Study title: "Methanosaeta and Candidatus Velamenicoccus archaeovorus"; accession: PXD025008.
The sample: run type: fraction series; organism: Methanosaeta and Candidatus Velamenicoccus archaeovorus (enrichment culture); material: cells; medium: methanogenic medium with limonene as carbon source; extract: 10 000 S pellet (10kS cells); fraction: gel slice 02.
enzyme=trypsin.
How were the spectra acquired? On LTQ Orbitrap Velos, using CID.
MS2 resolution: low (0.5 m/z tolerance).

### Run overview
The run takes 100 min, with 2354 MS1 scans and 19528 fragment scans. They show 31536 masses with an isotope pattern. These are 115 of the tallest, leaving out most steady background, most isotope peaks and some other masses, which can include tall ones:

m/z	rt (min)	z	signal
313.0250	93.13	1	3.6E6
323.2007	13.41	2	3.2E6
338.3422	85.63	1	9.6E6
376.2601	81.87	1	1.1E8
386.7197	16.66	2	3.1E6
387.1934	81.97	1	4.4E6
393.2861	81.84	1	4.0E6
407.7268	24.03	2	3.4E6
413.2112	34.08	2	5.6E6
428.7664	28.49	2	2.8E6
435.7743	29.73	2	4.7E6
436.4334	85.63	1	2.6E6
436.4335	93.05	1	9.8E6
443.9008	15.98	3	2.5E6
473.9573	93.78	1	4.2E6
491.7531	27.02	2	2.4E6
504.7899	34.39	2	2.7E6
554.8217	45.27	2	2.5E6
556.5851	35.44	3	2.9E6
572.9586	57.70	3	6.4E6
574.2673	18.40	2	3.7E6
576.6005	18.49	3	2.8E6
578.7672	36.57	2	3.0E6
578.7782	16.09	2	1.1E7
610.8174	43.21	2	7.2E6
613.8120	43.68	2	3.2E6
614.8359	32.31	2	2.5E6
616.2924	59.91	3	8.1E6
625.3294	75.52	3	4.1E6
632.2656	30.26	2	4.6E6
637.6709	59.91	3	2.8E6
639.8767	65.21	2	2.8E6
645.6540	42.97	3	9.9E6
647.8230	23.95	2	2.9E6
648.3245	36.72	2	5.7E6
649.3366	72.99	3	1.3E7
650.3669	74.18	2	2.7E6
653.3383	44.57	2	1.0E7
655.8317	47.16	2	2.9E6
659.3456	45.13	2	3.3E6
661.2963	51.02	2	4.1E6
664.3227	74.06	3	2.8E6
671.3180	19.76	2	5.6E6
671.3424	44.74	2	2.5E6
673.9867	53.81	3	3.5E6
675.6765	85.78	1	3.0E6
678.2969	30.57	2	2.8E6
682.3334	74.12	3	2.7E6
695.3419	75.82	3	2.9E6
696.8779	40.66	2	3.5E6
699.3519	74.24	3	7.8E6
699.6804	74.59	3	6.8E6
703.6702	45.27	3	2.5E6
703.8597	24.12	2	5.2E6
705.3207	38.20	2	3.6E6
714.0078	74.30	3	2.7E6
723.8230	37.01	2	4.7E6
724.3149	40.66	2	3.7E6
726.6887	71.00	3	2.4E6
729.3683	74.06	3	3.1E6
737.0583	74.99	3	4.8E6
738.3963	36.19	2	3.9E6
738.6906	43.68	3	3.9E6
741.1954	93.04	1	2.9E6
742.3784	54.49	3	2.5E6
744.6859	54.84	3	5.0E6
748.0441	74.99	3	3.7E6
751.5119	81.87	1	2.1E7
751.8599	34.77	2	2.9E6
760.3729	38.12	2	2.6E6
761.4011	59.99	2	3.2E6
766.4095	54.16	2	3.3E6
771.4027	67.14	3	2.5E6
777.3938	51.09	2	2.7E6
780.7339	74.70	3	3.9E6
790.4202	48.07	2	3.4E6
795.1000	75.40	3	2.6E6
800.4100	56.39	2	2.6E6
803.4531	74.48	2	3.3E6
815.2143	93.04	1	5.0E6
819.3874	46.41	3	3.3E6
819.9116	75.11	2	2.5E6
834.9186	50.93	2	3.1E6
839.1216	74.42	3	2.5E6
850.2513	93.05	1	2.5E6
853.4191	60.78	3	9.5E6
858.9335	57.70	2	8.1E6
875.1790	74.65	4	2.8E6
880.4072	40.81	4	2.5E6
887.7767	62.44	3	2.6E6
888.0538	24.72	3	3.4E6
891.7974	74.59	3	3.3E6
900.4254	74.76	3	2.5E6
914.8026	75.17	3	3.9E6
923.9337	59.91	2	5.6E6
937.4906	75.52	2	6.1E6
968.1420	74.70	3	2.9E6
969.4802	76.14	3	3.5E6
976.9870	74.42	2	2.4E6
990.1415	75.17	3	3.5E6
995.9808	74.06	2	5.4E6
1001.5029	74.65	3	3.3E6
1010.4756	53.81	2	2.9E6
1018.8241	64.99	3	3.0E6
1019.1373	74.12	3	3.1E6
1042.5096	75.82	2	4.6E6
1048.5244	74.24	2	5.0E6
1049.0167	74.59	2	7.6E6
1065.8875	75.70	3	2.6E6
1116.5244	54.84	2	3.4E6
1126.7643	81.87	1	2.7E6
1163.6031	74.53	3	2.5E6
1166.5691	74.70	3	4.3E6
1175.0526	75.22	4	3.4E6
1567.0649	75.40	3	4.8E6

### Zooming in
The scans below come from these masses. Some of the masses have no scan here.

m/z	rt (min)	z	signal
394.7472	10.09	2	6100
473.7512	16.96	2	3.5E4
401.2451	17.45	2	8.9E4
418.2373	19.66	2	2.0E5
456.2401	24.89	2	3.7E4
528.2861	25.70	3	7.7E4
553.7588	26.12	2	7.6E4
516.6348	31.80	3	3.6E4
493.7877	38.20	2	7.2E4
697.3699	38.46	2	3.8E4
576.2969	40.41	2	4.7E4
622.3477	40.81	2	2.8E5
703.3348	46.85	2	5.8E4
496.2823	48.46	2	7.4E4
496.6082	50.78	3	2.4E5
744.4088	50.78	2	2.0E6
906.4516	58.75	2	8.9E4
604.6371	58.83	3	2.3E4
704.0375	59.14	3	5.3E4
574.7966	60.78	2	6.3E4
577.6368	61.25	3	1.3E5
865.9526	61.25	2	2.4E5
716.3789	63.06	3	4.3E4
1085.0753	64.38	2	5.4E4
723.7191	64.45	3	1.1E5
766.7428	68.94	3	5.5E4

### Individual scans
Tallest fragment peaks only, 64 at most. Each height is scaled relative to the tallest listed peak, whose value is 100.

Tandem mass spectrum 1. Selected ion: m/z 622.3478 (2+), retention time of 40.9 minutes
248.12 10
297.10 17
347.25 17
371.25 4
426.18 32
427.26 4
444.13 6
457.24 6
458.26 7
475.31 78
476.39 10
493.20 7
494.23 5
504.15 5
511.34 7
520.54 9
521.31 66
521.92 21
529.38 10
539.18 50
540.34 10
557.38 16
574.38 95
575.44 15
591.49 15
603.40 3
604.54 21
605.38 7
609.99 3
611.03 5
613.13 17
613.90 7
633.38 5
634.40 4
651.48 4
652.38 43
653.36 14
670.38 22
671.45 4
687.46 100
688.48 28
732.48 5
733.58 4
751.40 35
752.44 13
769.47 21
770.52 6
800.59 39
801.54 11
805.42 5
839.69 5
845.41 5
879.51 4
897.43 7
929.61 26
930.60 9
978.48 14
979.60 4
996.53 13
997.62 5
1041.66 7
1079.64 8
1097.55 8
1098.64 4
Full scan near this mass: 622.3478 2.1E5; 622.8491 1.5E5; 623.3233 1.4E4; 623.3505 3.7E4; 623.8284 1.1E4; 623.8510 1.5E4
Call: EGQELLVQVTK (very strong, 99%)
Labelled peaks: y_2 248.12 | y_3 347.25 | y_4 475.31 | y_5 574.38 | y_6 687.46 | y_7 800.59 | y_8 929.61 | b_4 444.13 | b_6 670.38 | b_7 769.47 | b_8 897.43 | b_9 996.53 | y_4-H2O 457.24 | y_4-NH3 458.26 | y_9-H2O(2+) 520.54 | b_3-H2O 297.10 | b_4-H2O 426.18 | b_5-H2O 539.18 | b_6-H2O 652.38 | b_7-H2O 751.40 | b_8-H2O 879.51 | b_9-H2O 978.48 | b_10-H2O 1079.64 | y_9(2+) or a_5 529.38 | b_5 or y_5-NH3 557.38 | y_4 iso1 476.39 | b_5-H2O iso1 540.34 | y_5 iso1 575.44 | b_6 iso1 671.45 | y_6 iso1 688.48 | b_7 iso1 770.52 | y_7 iso1 801.54 | y_8 iso1 930.60 | b_9 iso1 997.62

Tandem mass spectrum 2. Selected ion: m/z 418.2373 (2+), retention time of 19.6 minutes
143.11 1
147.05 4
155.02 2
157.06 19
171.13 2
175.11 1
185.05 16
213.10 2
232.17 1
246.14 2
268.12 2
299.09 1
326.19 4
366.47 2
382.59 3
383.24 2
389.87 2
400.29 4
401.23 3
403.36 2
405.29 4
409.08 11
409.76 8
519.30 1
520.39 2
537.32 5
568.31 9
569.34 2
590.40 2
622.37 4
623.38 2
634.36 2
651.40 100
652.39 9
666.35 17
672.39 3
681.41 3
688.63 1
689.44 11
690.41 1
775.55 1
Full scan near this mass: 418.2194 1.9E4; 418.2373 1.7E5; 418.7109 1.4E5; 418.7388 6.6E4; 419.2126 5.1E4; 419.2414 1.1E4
Call: AINQYVK (very strong, 99%)
Labelled peaks: y_1 147.05 | y_4 537.32 | y_5 651.40 | y_5(2+) 326.19 | b_2 185.05 | b_5 590.40 | b_6 689.44 | b_6-NH3 672.39 | a_2 157.06 | y_5 iso1 652.39 | b_6 iso1 690.41

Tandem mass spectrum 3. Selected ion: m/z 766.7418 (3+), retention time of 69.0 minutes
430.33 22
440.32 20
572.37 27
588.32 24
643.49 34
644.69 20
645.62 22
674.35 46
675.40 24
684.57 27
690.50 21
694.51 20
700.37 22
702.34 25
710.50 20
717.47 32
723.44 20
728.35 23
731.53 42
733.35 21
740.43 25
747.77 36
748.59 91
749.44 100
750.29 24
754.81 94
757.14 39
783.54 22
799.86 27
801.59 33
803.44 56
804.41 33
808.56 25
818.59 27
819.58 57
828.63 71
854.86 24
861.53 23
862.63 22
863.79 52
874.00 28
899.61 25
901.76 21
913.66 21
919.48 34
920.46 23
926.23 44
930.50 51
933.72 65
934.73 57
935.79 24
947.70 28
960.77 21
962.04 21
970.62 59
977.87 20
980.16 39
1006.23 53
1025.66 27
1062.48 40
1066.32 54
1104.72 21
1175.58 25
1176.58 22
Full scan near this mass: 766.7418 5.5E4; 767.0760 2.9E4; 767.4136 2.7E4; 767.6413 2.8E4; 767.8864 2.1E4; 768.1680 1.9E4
Call: VIIFVAGTGNPYFTTDTAAALR (strong, 90%)
Labelled peaks: y_4 430.33 | y_7 717.47 | y_8 818.59 | y_9 919.48 | y_14(2+) 749.44 | y_15(2+) 799.86 | y_16(2+) 828.63 | y_17(2+) 863.79 | y_18(2+) 913.66 | b_5 572.37 | b_6 643.49 | b_8 801.59 | b_13(2+) 690.50 | b_17(2+) 899.61 | b_19(2+) 970.62 | b_20(2+) 1006.23 | b_21(2+) 1062.48 | b_8-H2O 783.54 | b_18-H2O(2+) 926.23 | b_7 or y_7-NH3 700.37 | y_9 iso1 920.46

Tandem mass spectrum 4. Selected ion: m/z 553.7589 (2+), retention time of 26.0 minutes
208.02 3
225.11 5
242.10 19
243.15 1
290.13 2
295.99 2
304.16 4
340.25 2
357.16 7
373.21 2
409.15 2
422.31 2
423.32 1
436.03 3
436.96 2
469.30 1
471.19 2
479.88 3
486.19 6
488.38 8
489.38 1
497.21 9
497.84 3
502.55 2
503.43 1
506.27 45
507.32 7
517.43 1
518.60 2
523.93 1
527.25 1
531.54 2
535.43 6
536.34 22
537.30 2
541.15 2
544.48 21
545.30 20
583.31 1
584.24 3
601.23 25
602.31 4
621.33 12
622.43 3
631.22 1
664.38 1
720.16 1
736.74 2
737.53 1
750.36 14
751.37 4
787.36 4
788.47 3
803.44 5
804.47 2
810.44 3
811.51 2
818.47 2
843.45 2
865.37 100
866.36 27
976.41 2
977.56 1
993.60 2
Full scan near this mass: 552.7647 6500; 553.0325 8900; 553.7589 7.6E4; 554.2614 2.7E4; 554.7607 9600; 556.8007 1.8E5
Call: LQDEDPSFR (very strong, 99%)
Labelled peaks: y_3 409.15 | y_4 506.27 | y_5 621.33 | y_6 750.36 | y_7 865.37 | y_8(2+) 497.21 | b_2 242.10 | b_3 357.16 | b_4 486.19 | b_5 601.23 | y_2-H2O 304.16 | y_8-NH3 976.41 | b_2-NH3 225.11 | b_5-NH3 584.24 | p-H2O(2+) 544.48 | y_4 iso1 507.32 | b_5 iso1 602.31 | y_5 iso1 622.43 | y_6 iso1 751.37 | y_7 iso1 866.36 | y_8-NH3 iso1 977.56

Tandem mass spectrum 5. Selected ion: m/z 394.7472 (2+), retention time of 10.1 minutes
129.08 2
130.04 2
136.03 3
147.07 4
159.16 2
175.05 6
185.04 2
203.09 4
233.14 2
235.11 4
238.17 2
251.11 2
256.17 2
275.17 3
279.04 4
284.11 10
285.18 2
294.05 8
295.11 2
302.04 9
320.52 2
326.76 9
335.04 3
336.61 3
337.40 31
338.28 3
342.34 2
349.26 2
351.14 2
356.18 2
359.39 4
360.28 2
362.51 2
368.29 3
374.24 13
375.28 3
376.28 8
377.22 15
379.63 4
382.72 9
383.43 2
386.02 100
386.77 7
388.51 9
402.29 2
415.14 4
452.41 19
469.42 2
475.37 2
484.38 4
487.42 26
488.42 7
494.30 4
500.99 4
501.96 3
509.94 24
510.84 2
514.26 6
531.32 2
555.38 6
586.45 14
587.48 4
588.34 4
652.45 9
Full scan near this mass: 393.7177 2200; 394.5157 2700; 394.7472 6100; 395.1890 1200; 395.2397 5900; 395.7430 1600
Call: DSVLVKK (very strong, 99%)
Labelled peaks: y_1 147.07 | y_2 275.17 | y_3 374.24 | y_4 487.42 | y_5 586.45 | y_6(2+) 337.40 | b_2 203.09 | b_3 302.04 | b_4 415.14 | b_5 514.26 | y_1-H2O 129.08 | b_2-H2O 185.04 | b_3-H2O 284.11 | a_2 175.05 | p-H2O(2+) 386.02 | y_3 iso1 375.28 | y_4 iso1 488.42 | y_5 iso1 587.48

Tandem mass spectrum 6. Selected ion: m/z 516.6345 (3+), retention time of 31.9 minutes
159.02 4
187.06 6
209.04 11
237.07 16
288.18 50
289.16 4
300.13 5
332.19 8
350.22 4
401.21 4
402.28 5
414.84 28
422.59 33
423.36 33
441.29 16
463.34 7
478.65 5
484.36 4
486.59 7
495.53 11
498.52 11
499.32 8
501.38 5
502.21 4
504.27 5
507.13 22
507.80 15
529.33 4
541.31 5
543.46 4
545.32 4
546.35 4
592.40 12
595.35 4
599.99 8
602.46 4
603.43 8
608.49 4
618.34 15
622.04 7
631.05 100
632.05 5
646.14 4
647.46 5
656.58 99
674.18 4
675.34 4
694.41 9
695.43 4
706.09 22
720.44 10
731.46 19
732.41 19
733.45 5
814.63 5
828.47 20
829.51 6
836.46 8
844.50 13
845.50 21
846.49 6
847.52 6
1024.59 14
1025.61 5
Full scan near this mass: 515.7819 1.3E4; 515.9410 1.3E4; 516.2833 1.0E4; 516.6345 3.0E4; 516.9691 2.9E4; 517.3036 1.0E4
Call: HVLIEKPITNDLR (very strong, 99%)
Labelled peaks: y_2 288.18 | y_5 618.34 | y_6 731.46 | y_7 828.47 | y_7(2+) 414.84 | y_9(2+) 543.46 | y_10(2+) 599.99 | y_11(2+) 656.58 | y_12(2+) 706.09 | b_2 237.07 | b_3 350.22 | b_4 463.34 | b_5 592.40 | b_6 720.44 | b_11(2+) 631.05 | b_3-H2O 332.19 | b_9-NH3(2+) or b_9-H2O(2+) 507.80 | y_7 iso1 829.51

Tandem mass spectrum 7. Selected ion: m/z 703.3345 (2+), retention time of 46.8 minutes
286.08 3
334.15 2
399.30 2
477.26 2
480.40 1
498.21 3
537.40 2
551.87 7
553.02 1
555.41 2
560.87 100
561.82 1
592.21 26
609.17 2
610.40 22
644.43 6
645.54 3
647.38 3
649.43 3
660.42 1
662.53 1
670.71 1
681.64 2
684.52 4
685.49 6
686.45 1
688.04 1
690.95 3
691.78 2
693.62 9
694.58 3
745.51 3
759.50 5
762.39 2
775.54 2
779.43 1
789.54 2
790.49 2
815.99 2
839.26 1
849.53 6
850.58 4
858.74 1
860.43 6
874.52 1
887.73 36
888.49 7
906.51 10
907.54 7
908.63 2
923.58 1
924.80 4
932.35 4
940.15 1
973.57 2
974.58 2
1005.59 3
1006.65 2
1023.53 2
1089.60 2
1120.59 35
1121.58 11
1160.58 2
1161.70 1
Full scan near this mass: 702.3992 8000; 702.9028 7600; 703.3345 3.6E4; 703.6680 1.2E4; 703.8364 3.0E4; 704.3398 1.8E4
Call: GEVPYTDPDWVK (very strong, 99%)
Labelled peaks: y_5 644.43 | y_6 759.50 | y_7 860.43 | y_8 1023.53 | y_9 1120.59 | y_9(2+) 560.87 | y_10(2+) 610.40 | b_3 286.08 | b_6 647.38 | b_7 762.39 | b_9 974.58 | b_10 1160.58 | y_8-H2O 1005.59 | y_5 iso1 645.54 | y_9 iso1 1121.58 | b_10 iso1 1161.70

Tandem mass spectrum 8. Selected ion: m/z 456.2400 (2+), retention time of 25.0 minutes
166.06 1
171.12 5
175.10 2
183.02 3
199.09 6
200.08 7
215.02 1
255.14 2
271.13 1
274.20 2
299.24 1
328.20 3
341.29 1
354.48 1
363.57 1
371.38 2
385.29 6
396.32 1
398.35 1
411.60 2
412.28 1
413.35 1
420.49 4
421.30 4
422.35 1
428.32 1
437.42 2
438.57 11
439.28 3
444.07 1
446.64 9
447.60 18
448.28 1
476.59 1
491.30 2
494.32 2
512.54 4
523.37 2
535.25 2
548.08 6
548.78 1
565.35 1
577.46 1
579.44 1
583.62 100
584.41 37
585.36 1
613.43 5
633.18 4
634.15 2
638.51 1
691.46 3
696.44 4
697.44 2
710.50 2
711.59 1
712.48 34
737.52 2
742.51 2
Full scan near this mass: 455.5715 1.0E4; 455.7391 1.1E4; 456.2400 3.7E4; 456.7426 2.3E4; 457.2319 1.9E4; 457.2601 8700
Call: AQQYFVR (very strong, 99%)
Labelled peaks: y_1 175.10 | y_3 421.30 | y_4 584.41 | y_5 712.48 | b_2 200.08 | b_3 328.20 | b_4 491.30 | b_6 737.52 | p-H2O(2+) 447.60 | y_3 iso1 422.35 | y_4 iso1 585.36

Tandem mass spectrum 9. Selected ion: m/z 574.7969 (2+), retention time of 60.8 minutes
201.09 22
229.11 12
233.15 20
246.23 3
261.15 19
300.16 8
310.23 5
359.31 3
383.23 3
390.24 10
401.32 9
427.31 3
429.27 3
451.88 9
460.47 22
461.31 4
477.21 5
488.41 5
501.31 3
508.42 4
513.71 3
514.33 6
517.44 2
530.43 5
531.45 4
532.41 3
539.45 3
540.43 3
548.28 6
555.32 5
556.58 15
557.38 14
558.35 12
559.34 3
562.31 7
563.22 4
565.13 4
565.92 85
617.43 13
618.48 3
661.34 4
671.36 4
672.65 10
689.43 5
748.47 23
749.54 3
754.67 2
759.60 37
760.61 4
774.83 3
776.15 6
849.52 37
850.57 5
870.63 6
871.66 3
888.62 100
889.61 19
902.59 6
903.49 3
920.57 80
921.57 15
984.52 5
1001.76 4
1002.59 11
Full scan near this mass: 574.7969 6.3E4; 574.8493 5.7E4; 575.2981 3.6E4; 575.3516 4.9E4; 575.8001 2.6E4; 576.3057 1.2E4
Call: DIATMEDLIK (very strong, 99%)
Labelled peaks: y_4 488.41 | y_5 617.43 | y_6 748.47 | y_7 849.52 | y_8 920.57 | y_9(2+) 517.44 | b_2 229.11 | b_3 300.16 | b_4 401.32 | b_6 661.34 | b_9 1002.59 | y_8-H2O 902.59 | y_8-H2O(2+) 451.88 | b_4-H2O 383.23 | b_5-H2O 514.33 | b_9-H2O 984.52 | a_2 201.09 | p-H2O(2+) 565.92 | y_5 iso1 618.48 | y_6 iso1 749.54 | y_7 iso1 850.57 | y_8 iso1 921.57

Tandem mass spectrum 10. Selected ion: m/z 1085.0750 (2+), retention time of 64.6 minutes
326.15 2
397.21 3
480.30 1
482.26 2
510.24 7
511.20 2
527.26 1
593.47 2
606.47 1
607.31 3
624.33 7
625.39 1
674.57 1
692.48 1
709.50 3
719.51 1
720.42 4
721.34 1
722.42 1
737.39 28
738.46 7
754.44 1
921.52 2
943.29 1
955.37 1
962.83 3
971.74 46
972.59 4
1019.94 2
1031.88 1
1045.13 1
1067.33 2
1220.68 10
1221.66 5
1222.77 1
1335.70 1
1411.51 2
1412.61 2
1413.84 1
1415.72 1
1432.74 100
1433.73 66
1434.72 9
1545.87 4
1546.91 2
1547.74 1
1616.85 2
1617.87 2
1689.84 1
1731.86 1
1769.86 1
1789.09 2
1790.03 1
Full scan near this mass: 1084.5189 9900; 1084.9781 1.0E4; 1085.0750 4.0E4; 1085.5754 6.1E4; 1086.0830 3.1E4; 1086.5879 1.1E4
Call: NIPLDAIPDPSDTQVIVYAK (very strong, 99%)
Labelled peaks: y_4 480.30 | y_6 692.48 | y_11 1220.68 | y_13 1432.74 | y_14 1545.87 | y_15 1616.85 | y_18(2+) 971.74 | b_6 624.33 | b_7 737.39 | b_16 1689.84 | b_17 1789.09 | b_6-NH3 607.31 | b_7-NH3 720.42 | a_7 709.50 | b_6 iso1 625.39 | b_7-NH3 iso1 721.34 | b_7 iso1 738.46 | y_11 iso1 1221.66 | y_13 iso1 1433.73 | y_14 iso1 1546.91 | y_15 iso1 1617.87 | b_17 iso1 1790.03

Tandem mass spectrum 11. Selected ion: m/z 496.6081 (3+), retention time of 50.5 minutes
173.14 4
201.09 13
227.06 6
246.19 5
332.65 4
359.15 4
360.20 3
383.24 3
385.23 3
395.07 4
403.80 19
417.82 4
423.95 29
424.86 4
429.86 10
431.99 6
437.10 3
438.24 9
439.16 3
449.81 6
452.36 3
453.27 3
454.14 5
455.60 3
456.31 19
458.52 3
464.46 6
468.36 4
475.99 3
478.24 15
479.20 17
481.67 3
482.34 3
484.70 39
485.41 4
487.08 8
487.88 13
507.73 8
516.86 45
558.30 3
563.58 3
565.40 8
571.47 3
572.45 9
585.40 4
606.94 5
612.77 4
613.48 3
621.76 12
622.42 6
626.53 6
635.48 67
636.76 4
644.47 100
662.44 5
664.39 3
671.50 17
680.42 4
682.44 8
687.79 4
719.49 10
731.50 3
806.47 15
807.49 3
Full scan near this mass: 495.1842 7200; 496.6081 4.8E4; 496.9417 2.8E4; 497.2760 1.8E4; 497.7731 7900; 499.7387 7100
Call: LSPGTPESFNVLVK (very strong, 99%)
Labelled peaks: y_2 246.19 | y_5 572.45 | y_6 719.49 | y_7 806.47 | y_7(2+) 403.80 | y_8(2+) 468.36 | y_9(2+) 516.86 | y_12(2+) 644.47 | b_2 201.09 | b_5 456.31 | b_7 682.44 | b_12(2+) 621.76 | b_13(2+) 671.50 | y_12-H2O(2+) 635.48 | b_5-H2O 438.24 | b_7-H2O 664.39 | a_2 173.14 | b_5-H2O iso1 439.16 | y_7 iso1 807.49

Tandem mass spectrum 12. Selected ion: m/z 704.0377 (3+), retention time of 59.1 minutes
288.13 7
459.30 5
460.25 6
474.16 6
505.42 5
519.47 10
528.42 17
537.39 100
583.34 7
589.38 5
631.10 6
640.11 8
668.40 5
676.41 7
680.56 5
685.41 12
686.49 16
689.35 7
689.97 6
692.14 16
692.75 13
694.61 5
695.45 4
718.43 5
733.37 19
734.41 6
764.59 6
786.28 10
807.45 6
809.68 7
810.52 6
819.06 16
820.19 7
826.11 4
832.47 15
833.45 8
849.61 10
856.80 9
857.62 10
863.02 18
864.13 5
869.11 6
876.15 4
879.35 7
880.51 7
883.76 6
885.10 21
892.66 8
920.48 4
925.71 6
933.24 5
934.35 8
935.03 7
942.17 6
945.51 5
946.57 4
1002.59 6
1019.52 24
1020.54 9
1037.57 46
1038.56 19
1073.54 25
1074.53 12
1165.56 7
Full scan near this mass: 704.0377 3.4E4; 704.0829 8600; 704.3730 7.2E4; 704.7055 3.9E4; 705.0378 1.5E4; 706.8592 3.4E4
Call: ELVAGLFHAVPSGVGSEGDIR (very strong, 99%)
Labelled peaks: y_2 288.13 | y_4 460.25 | y_5 589.38 | y_6 676.41 | y_7 733.37 | y_8 832.47 | y_11 1073.54 | y_11(2+) 537.39 | y_15(2+) 764.59 | y_17(2+) 849.61 | y_18(2+) 885.10 | b_6 583.34 | b_10 1037.57 | b_10(2+) 519.47 | b_13(2+) 640.11 | b_14(2+) 689.35 | b_17(2+) 826.11 | y_11-H2O(2+) 528.42 | b_9-H2O 920.48 | b_10-H2O 1019.52 | y_7 iso1 734.41 | y_8 iso1 833.45 | b_10-H2O iso1 1020.54 | b_10 iso1 1038.56 | y_11 iso1 1074.53

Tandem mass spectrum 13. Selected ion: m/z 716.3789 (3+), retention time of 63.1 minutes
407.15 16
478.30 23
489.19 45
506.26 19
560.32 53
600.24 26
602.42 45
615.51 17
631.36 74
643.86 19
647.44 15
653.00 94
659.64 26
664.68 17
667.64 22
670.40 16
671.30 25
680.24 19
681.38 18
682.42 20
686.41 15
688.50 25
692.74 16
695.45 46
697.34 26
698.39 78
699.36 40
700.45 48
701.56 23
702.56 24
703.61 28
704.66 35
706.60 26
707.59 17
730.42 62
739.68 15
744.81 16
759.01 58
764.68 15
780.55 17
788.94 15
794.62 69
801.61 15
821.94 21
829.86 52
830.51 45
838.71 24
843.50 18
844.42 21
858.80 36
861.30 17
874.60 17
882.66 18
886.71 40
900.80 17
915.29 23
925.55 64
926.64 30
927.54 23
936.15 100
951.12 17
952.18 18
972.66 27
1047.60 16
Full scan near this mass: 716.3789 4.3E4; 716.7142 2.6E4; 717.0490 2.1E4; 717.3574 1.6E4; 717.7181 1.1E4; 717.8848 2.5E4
Call: LYVEEDKGIQEIVAAGIDGK (very strong, 99%)
Labelled peaks: y_5 489.19 | y_6 560.32 | y_7 631.36 | y_8 730.42 | y_9 843.50 | y_16(2+) 821.94 | y_17(2+) 886.71 | y_18(2+) 936.15 | b_9 1047.60 | b_11(2+) 653.00 | b_13(2+) 759.01 | b_14(2+) 794.62 | b_15(2+) 829.86 | b_16(2+) 858.80 | b_17(2+) 915.29 | b_18(2+) or y_10 972.66

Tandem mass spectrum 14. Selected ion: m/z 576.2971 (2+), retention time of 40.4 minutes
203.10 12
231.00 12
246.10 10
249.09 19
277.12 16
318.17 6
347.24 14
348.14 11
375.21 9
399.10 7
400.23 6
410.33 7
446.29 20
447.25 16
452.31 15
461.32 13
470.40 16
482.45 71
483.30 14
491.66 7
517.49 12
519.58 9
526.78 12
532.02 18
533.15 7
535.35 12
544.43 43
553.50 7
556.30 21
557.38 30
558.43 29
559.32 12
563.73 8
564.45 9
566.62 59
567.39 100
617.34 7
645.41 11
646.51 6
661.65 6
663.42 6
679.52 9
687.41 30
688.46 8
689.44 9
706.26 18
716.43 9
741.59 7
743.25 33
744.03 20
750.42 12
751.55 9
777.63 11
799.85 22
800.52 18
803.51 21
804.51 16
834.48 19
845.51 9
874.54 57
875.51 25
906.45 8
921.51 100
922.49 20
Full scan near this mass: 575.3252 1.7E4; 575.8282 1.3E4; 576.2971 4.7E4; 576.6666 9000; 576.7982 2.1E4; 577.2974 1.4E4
Call: VMSFIQAEAR (very strong, 99%)
Labelled peaks: y_2 246.10 | y_3 375.21 | y_4 446.29 | y_6 687.41 | y_7 834.48 | y_8 921.51 | y_8(2+) 461.32 | y_9(2+) 526.78 | b_2 231.00 | b_3 318.17 | b_8 906.45 | y_5-H2O 556.30 | b_6-NH3 689.44 | a_2 203.10 | p-H2O(2+) 567.39 | y_8 iso1 922.49

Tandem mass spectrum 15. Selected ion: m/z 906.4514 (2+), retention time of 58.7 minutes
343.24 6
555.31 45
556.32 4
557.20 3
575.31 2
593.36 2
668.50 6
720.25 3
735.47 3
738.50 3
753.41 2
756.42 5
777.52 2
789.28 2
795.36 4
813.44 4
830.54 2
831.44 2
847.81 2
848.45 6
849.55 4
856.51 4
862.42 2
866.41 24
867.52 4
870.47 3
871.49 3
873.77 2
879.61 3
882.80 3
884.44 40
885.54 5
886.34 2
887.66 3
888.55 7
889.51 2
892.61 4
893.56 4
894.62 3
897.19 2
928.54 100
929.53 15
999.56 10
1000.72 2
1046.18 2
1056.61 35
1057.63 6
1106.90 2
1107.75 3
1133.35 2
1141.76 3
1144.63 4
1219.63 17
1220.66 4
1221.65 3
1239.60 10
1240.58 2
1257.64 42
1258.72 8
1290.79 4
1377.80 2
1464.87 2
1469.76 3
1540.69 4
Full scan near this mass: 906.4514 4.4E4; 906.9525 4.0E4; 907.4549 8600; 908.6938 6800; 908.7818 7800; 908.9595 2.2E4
Call: SFISSAYGAPYLPDAPR (very strong, 99%)
Labelled peaks: y_3 343.24 | y_5 555.31 | y_6 668.50 | y_7 831.44 | y_8 928.54 | y_9 999.56 | y_10 1056.61 | y_11 1219.63 | y_12 1290.79 | y_14 1464.87 | b_6 593.36 | b_7 756.42 | b_9 884.44 | b_11 1144.63 | b_12 1257.64 | b_14 1469.76 | b_15 1540.69 | b_6-H2O 575.31 | b_7-H2O 738.50 | b_8-H2O 795.36 | b_9-H2O 866.41 | b_12-H2O 1239.60 | a_9 856.51 | y_5 iso1 556.32 | b_9-H2O iso1 867.52 | b_9 iso1 885.54 | y_8 iso1 929.53 | y_9 iso1 1000.72 | y_10 iso1 1057.63 | y_11 iso1 1220.66 | b_12-H2O iso1 1240.58 | b_12 iso1 1258.72

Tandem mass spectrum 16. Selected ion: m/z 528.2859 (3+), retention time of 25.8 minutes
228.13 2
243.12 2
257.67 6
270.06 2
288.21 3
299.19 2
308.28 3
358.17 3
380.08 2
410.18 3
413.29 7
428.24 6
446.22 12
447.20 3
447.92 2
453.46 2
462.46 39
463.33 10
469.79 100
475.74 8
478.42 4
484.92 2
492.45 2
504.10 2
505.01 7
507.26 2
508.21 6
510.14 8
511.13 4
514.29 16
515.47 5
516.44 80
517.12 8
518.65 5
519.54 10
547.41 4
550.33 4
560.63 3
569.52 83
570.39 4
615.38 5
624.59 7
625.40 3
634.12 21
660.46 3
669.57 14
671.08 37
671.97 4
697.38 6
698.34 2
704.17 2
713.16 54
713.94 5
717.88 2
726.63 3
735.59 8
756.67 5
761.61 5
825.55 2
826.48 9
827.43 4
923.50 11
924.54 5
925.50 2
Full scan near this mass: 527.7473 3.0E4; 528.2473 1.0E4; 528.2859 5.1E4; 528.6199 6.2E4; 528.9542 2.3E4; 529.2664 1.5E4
Call: unknown

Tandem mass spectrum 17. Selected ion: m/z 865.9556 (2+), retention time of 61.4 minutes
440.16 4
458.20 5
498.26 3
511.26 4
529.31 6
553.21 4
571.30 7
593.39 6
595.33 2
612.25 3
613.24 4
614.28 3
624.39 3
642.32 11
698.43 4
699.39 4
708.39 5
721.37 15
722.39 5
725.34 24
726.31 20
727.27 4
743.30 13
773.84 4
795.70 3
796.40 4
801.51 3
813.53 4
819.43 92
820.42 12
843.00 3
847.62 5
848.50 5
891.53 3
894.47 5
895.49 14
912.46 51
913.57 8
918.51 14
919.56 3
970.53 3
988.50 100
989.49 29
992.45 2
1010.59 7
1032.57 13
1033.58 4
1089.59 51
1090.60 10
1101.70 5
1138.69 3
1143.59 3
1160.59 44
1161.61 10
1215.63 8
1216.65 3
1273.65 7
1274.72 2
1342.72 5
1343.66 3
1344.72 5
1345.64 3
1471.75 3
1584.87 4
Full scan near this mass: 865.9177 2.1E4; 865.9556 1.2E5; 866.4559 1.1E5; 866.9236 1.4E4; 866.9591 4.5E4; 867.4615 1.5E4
Call: AISDAIAGNVPEGFELK (strong, 90%)
Labelled peaks: y_5 593.39 | y_6 722.39 | y_7 819.43 | y_8 918.51 | y_9 1032.57 | y_10 1089.59 | y_11 1160.59 | y_12 1273.65 | y_13 1344.72 | y_15(2+) 773.84 | b_5 458.20 | b_6 571.30 | b_7 642.32 | b_8 699.39 | b_9 813.53 | b_10 912.46 | b_12 1138.69 | b_14 1342.72 | b_15 1471.75 | b_16 1584.87 | y_7-H2O 801.51 | y_11-NH3 1143.59 | y_14-H2O(2+) 721.37 | b_5-H2O 440.16 | b_6-H2O 553.21 | b_7-H2O 624.39 | b_9-NH3 796.40 | b_10-H2O 894.47 | b_10-NH3 895.49 | b_11-NH3 992.45 | y_7 iso1 820.42 | b_10 iso1 913.57 | y_8 iso1 919.56 | y_9 iso1 1033.58 | y_10 iso1 1090.60 | y_11 iso1 1161.61 | y_12 iso1 1274.72 | b_14 iso1 1343.66 | y_13 iso1 1345.64

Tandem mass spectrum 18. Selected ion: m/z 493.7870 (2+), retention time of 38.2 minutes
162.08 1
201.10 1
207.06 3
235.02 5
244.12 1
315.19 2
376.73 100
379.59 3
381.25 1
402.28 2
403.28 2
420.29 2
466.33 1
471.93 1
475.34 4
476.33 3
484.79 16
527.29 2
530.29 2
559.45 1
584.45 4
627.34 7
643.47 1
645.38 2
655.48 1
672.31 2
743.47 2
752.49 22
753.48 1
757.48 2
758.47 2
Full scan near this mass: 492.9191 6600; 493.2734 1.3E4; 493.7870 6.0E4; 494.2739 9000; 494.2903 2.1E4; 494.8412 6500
Call: FSPAGVLAPK (very strong, 99%)
Labelled peaks: y_6 584.45 | y_8 752.49 | y_8(2+) 376.73 | b_2 235.02 | b_7 672.31 | b_8 743.47 | a_2 207.06 | p-H2O(2+) 484.79 | y_8 iso1 753.48

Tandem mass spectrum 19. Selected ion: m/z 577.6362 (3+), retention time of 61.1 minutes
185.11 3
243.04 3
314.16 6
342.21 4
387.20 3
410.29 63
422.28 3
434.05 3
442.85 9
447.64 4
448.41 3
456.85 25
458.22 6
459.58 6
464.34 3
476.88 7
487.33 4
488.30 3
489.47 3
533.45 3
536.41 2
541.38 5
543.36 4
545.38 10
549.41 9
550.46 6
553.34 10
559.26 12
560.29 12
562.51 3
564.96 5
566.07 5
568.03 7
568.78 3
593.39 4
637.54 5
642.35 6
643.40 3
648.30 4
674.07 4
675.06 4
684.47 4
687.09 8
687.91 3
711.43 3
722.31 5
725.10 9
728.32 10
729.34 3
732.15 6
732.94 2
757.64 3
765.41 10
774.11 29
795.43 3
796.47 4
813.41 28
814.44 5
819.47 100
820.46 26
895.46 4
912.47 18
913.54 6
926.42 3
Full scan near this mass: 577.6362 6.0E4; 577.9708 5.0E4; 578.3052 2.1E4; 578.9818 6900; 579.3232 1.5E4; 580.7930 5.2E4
The same neutral mass as scan 17, at another charge and at about the same time. Recurring here: that scan's b_5, b_7, b_9, b_10, y_5, y_6, y_7 and y_15(2+).
Call: AISDAIAGNVPEGFELK (very strong, 99%)
Labelled peaks: y_5 593.39 | y_6 722.31 | y_7 819.47 | y_7(2+) 410.29 | y_10(2+) 545.38 | y_12(2+) 637.54 | y_15(2+) 774.11 | b_2 185.11 | b_4 387.20 | b_5 458.22 | b_7 642.35 | b_9 813.41 | b_10 912.47 | b_10(2+) 456.85 | b_6-H2O 553.34 | b_9-H2O 795.43 | b_7 iso1 643.40 | b_9 iso1 814.44 | y_7 iso1 820.46 | b_10 iso1 913.54

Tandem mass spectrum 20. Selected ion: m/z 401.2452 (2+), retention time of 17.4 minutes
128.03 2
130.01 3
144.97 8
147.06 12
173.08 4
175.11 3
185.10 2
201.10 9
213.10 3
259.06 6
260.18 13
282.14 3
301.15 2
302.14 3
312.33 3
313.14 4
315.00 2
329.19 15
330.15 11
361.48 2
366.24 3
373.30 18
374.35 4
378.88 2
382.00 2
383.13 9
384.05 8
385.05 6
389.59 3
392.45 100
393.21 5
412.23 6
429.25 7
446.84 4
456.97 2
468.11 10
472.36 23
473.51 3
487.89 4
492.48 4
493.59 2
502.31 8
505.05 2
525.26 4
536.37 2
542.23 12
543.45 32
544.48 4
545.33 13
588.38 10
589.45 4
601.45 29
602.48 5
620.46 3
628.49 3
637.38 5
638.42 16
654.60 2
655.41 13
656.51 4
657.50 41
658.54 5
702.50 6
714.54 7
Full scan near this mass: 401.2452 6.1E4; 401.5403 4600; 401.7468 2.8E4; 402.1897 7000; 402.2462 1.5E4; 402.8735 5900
Call: SGNAVILK (very strong, 99%)
Labelled peaks: y_1 147.06 | y_2 260.18 | y_3 373.30 | y_4 472.36 | y_5 543.45 | y_6 657.50 | y_6(2+) 329.19 | y_7 714.54 | b_2 144.97 | b_3 259.06 | b_5 429.25 | b_6 542.23 | b_7 655.41 | b_4-NH3 313.14 | b_5-NH3 412.23 | b_7-H2O 637.38 | b_7-NH3 638.42 | p-H2O(2+) 392.45 | y_3 iso1 374.35 | y_4 iso1 473.51 | y_5 iso1 544.48 | b_7 iso1 656.51 | y_6 iso1 658.54

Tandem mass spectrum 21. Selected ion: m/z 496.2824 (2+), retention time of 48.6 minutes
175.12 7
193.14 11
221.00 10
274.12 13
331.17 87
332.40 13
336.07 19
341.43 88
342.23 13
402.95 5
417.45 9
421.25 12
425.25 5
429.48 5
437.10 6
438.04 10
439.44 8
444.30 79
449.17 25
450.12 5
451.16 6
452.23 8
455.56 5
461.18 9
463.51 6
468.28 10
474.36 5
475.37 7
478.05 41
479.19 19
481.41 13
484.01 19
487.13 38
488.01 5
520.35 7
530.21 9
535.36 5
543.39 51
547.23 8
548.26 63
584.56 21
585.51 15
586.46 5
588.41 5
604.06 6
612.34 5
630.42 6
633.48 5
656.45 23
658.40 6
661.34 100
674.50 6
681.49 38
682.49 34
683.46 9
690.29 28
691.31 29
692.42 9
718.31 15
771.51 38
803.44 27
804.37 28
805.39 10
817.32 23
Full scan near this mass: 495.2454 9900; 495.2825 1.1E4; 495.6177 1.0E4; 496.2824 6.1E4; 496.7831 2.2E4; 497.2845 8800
Call: GYDLVLGVR (very strong, 99%)
Labelled peaks: y_1 175.12 | y_2 274.12 | y_3 331.17 | y_4 444.30 | y_5 543.39 | y_6 656.45 | y_7 771.51 | b_2 221.00 | b_3 336.07 | b_4 449.17 | b_5 548.26 | b_6 661.34 | b_7 718.31 | b_8 817.32 | b_5-H2O 530.21 | a_2 193.14 | a_5 520.35 | p-H2O(2+) 487.13 | b_4 iso1 450.12

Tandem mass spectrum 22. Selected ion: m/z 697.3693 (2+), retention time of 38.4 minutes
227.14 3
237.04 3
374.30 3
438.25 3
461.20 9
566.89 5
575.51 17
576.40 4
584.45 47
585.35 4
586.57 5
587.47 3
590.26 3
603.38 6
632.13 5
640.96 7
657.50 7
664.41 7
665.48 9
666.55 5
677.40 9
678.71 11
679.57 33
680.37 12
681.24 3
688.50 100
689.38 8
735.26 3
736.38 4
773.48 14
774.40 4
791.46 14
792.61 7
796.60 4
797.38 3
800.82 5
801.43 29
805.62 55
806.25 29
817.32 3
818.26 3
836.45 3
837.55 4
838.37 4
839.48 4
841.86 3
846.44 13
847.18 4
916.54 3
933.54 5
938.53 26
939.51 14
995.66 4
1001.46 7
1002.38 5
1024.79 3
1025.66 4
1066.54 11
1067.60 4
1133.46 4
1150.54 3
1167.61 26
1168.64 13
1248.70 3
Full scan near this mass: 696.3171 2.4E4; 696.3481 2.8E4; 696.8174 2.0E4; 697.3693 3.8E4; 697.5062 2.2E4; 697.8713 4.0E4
Call: ILTQFNSESLNK (very strong, 99%)
Labelled peaks: y_3 374.30 | y_4 461.20 | y_5 590.26 | y_6 677.40 | y_7 791.46 | y_8 938.53 | y_9 1066.54 | y_10 1167.61 | y_10(2+) 584.45 | y_11(2+) 640.96 | b_2 227.14 | b_5 603.38 | b_8 933.54 | y_7-H2O 773.48 | y_10-NH3 1150.54 | b_4-H2O 438.25 | b_8-NH3 916.54 | y_10-H2O(2+) or a_5 575.51 | p-H2O(2+) 688.50 | y_7 iso1 792.61 | y_8 iso1 939.51 | y_9 iso1 1067.60 | y_10 iso1 1168.64

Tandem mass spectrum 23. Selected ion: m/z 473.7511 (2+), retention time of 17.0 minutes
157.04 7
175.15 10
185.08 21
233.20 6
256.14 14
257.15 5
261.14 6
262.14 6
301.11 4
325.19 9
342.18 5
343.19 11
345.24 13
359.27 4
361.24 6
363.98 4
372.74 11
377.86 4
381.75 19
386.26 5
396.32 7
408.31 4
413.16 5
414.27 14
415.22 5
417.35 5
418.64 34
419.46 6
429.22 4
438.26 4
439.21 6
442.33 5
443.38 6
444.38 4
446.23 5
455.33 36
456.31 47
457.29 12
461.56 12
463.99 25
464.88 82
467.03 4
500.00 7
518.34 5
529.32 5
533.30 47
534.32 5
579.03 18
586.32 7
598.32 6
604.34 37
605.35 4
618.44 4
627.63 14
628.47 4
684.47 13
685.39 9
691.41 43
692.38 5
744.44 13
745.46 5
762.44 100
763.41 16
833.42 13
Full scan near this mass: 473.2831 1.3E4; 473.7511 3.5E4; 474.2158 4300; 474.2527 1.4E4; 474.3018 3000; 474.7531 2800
Call: IAASADGVSR (very strong, 99%)
Labelled peaks: y_1 175.15 | y_2 262.14 | y_3 361.24 | y_5 533.30 | y_6 604.34 | y_7 691.41 | y_8 762.44 | y_8(2+) 381.75 | y_9 833.42 | b_2 185.08 | b_3 256.14 | b_4 343.19 | b_5 414.27 | b_6 529.32 | b_8 685.39 | y_8-H2O(2+) 372.74 | b_4-H2O 325.19 | b_5-H2O 396.32 | a_5 386.26 | y_8-H2O or a_9 744.44 | p-H2O(2+) 464.88 | b_5 iso1 415.22 | y_5 iso1 534.32 | y_6 iso1 605.35 | y_7 iso1 692.38 | y_8 iso1 763.41

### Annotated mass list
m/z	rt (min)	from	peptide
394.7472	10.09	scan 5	DSVLVKK
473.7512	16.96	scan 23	IAASADGVSR
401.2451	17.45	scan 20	SGNAVILK
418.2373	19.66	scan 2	AINQYVK
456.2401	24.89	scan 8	AQQYFVR
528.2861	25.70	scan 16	no label
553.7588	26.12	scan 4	LQDEDPSFR
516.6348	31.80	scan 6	HVLIEKPITNDLR
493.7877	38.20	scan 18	FSPAGVLAPK
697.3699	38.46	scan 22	ILTQFNSESLNK
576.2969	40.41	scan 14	VMSFIQAEAR
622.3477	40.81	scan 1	EGQELLVQVTK
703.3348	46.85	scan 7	GEVPYTDPDWVK
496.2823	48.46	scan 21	GYDLVLGVR
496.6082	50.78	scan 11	LSPGTPESFNVLVK
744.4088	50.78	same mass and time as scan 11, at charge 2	LSPGTPESFNVLVK
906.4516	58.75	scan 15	SFISSAYGAPYLPDAPR
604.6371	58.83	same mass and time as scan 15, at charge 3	SFISSAYGAPYLPDAPR
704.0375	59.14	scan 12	ELVAGLFHAVPSGVGSEGDIR
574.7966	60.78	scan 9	DIATMEDLIK
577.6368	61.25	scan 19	AISDAIAGNVPEGFELK
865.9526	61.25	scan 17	AISDAIAGNVPEGFELK
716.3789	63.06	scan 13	LYVEEDKGIQEIVAAGIDGK
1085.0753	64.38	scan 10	NIPLDAIPDPSDTQVIVYAK
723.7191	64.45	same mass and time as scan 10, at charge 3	NIPLDAIPDPSDTQVIVYAK
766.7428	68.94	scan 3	VIIFVAGTGNPYFTTDTAAALR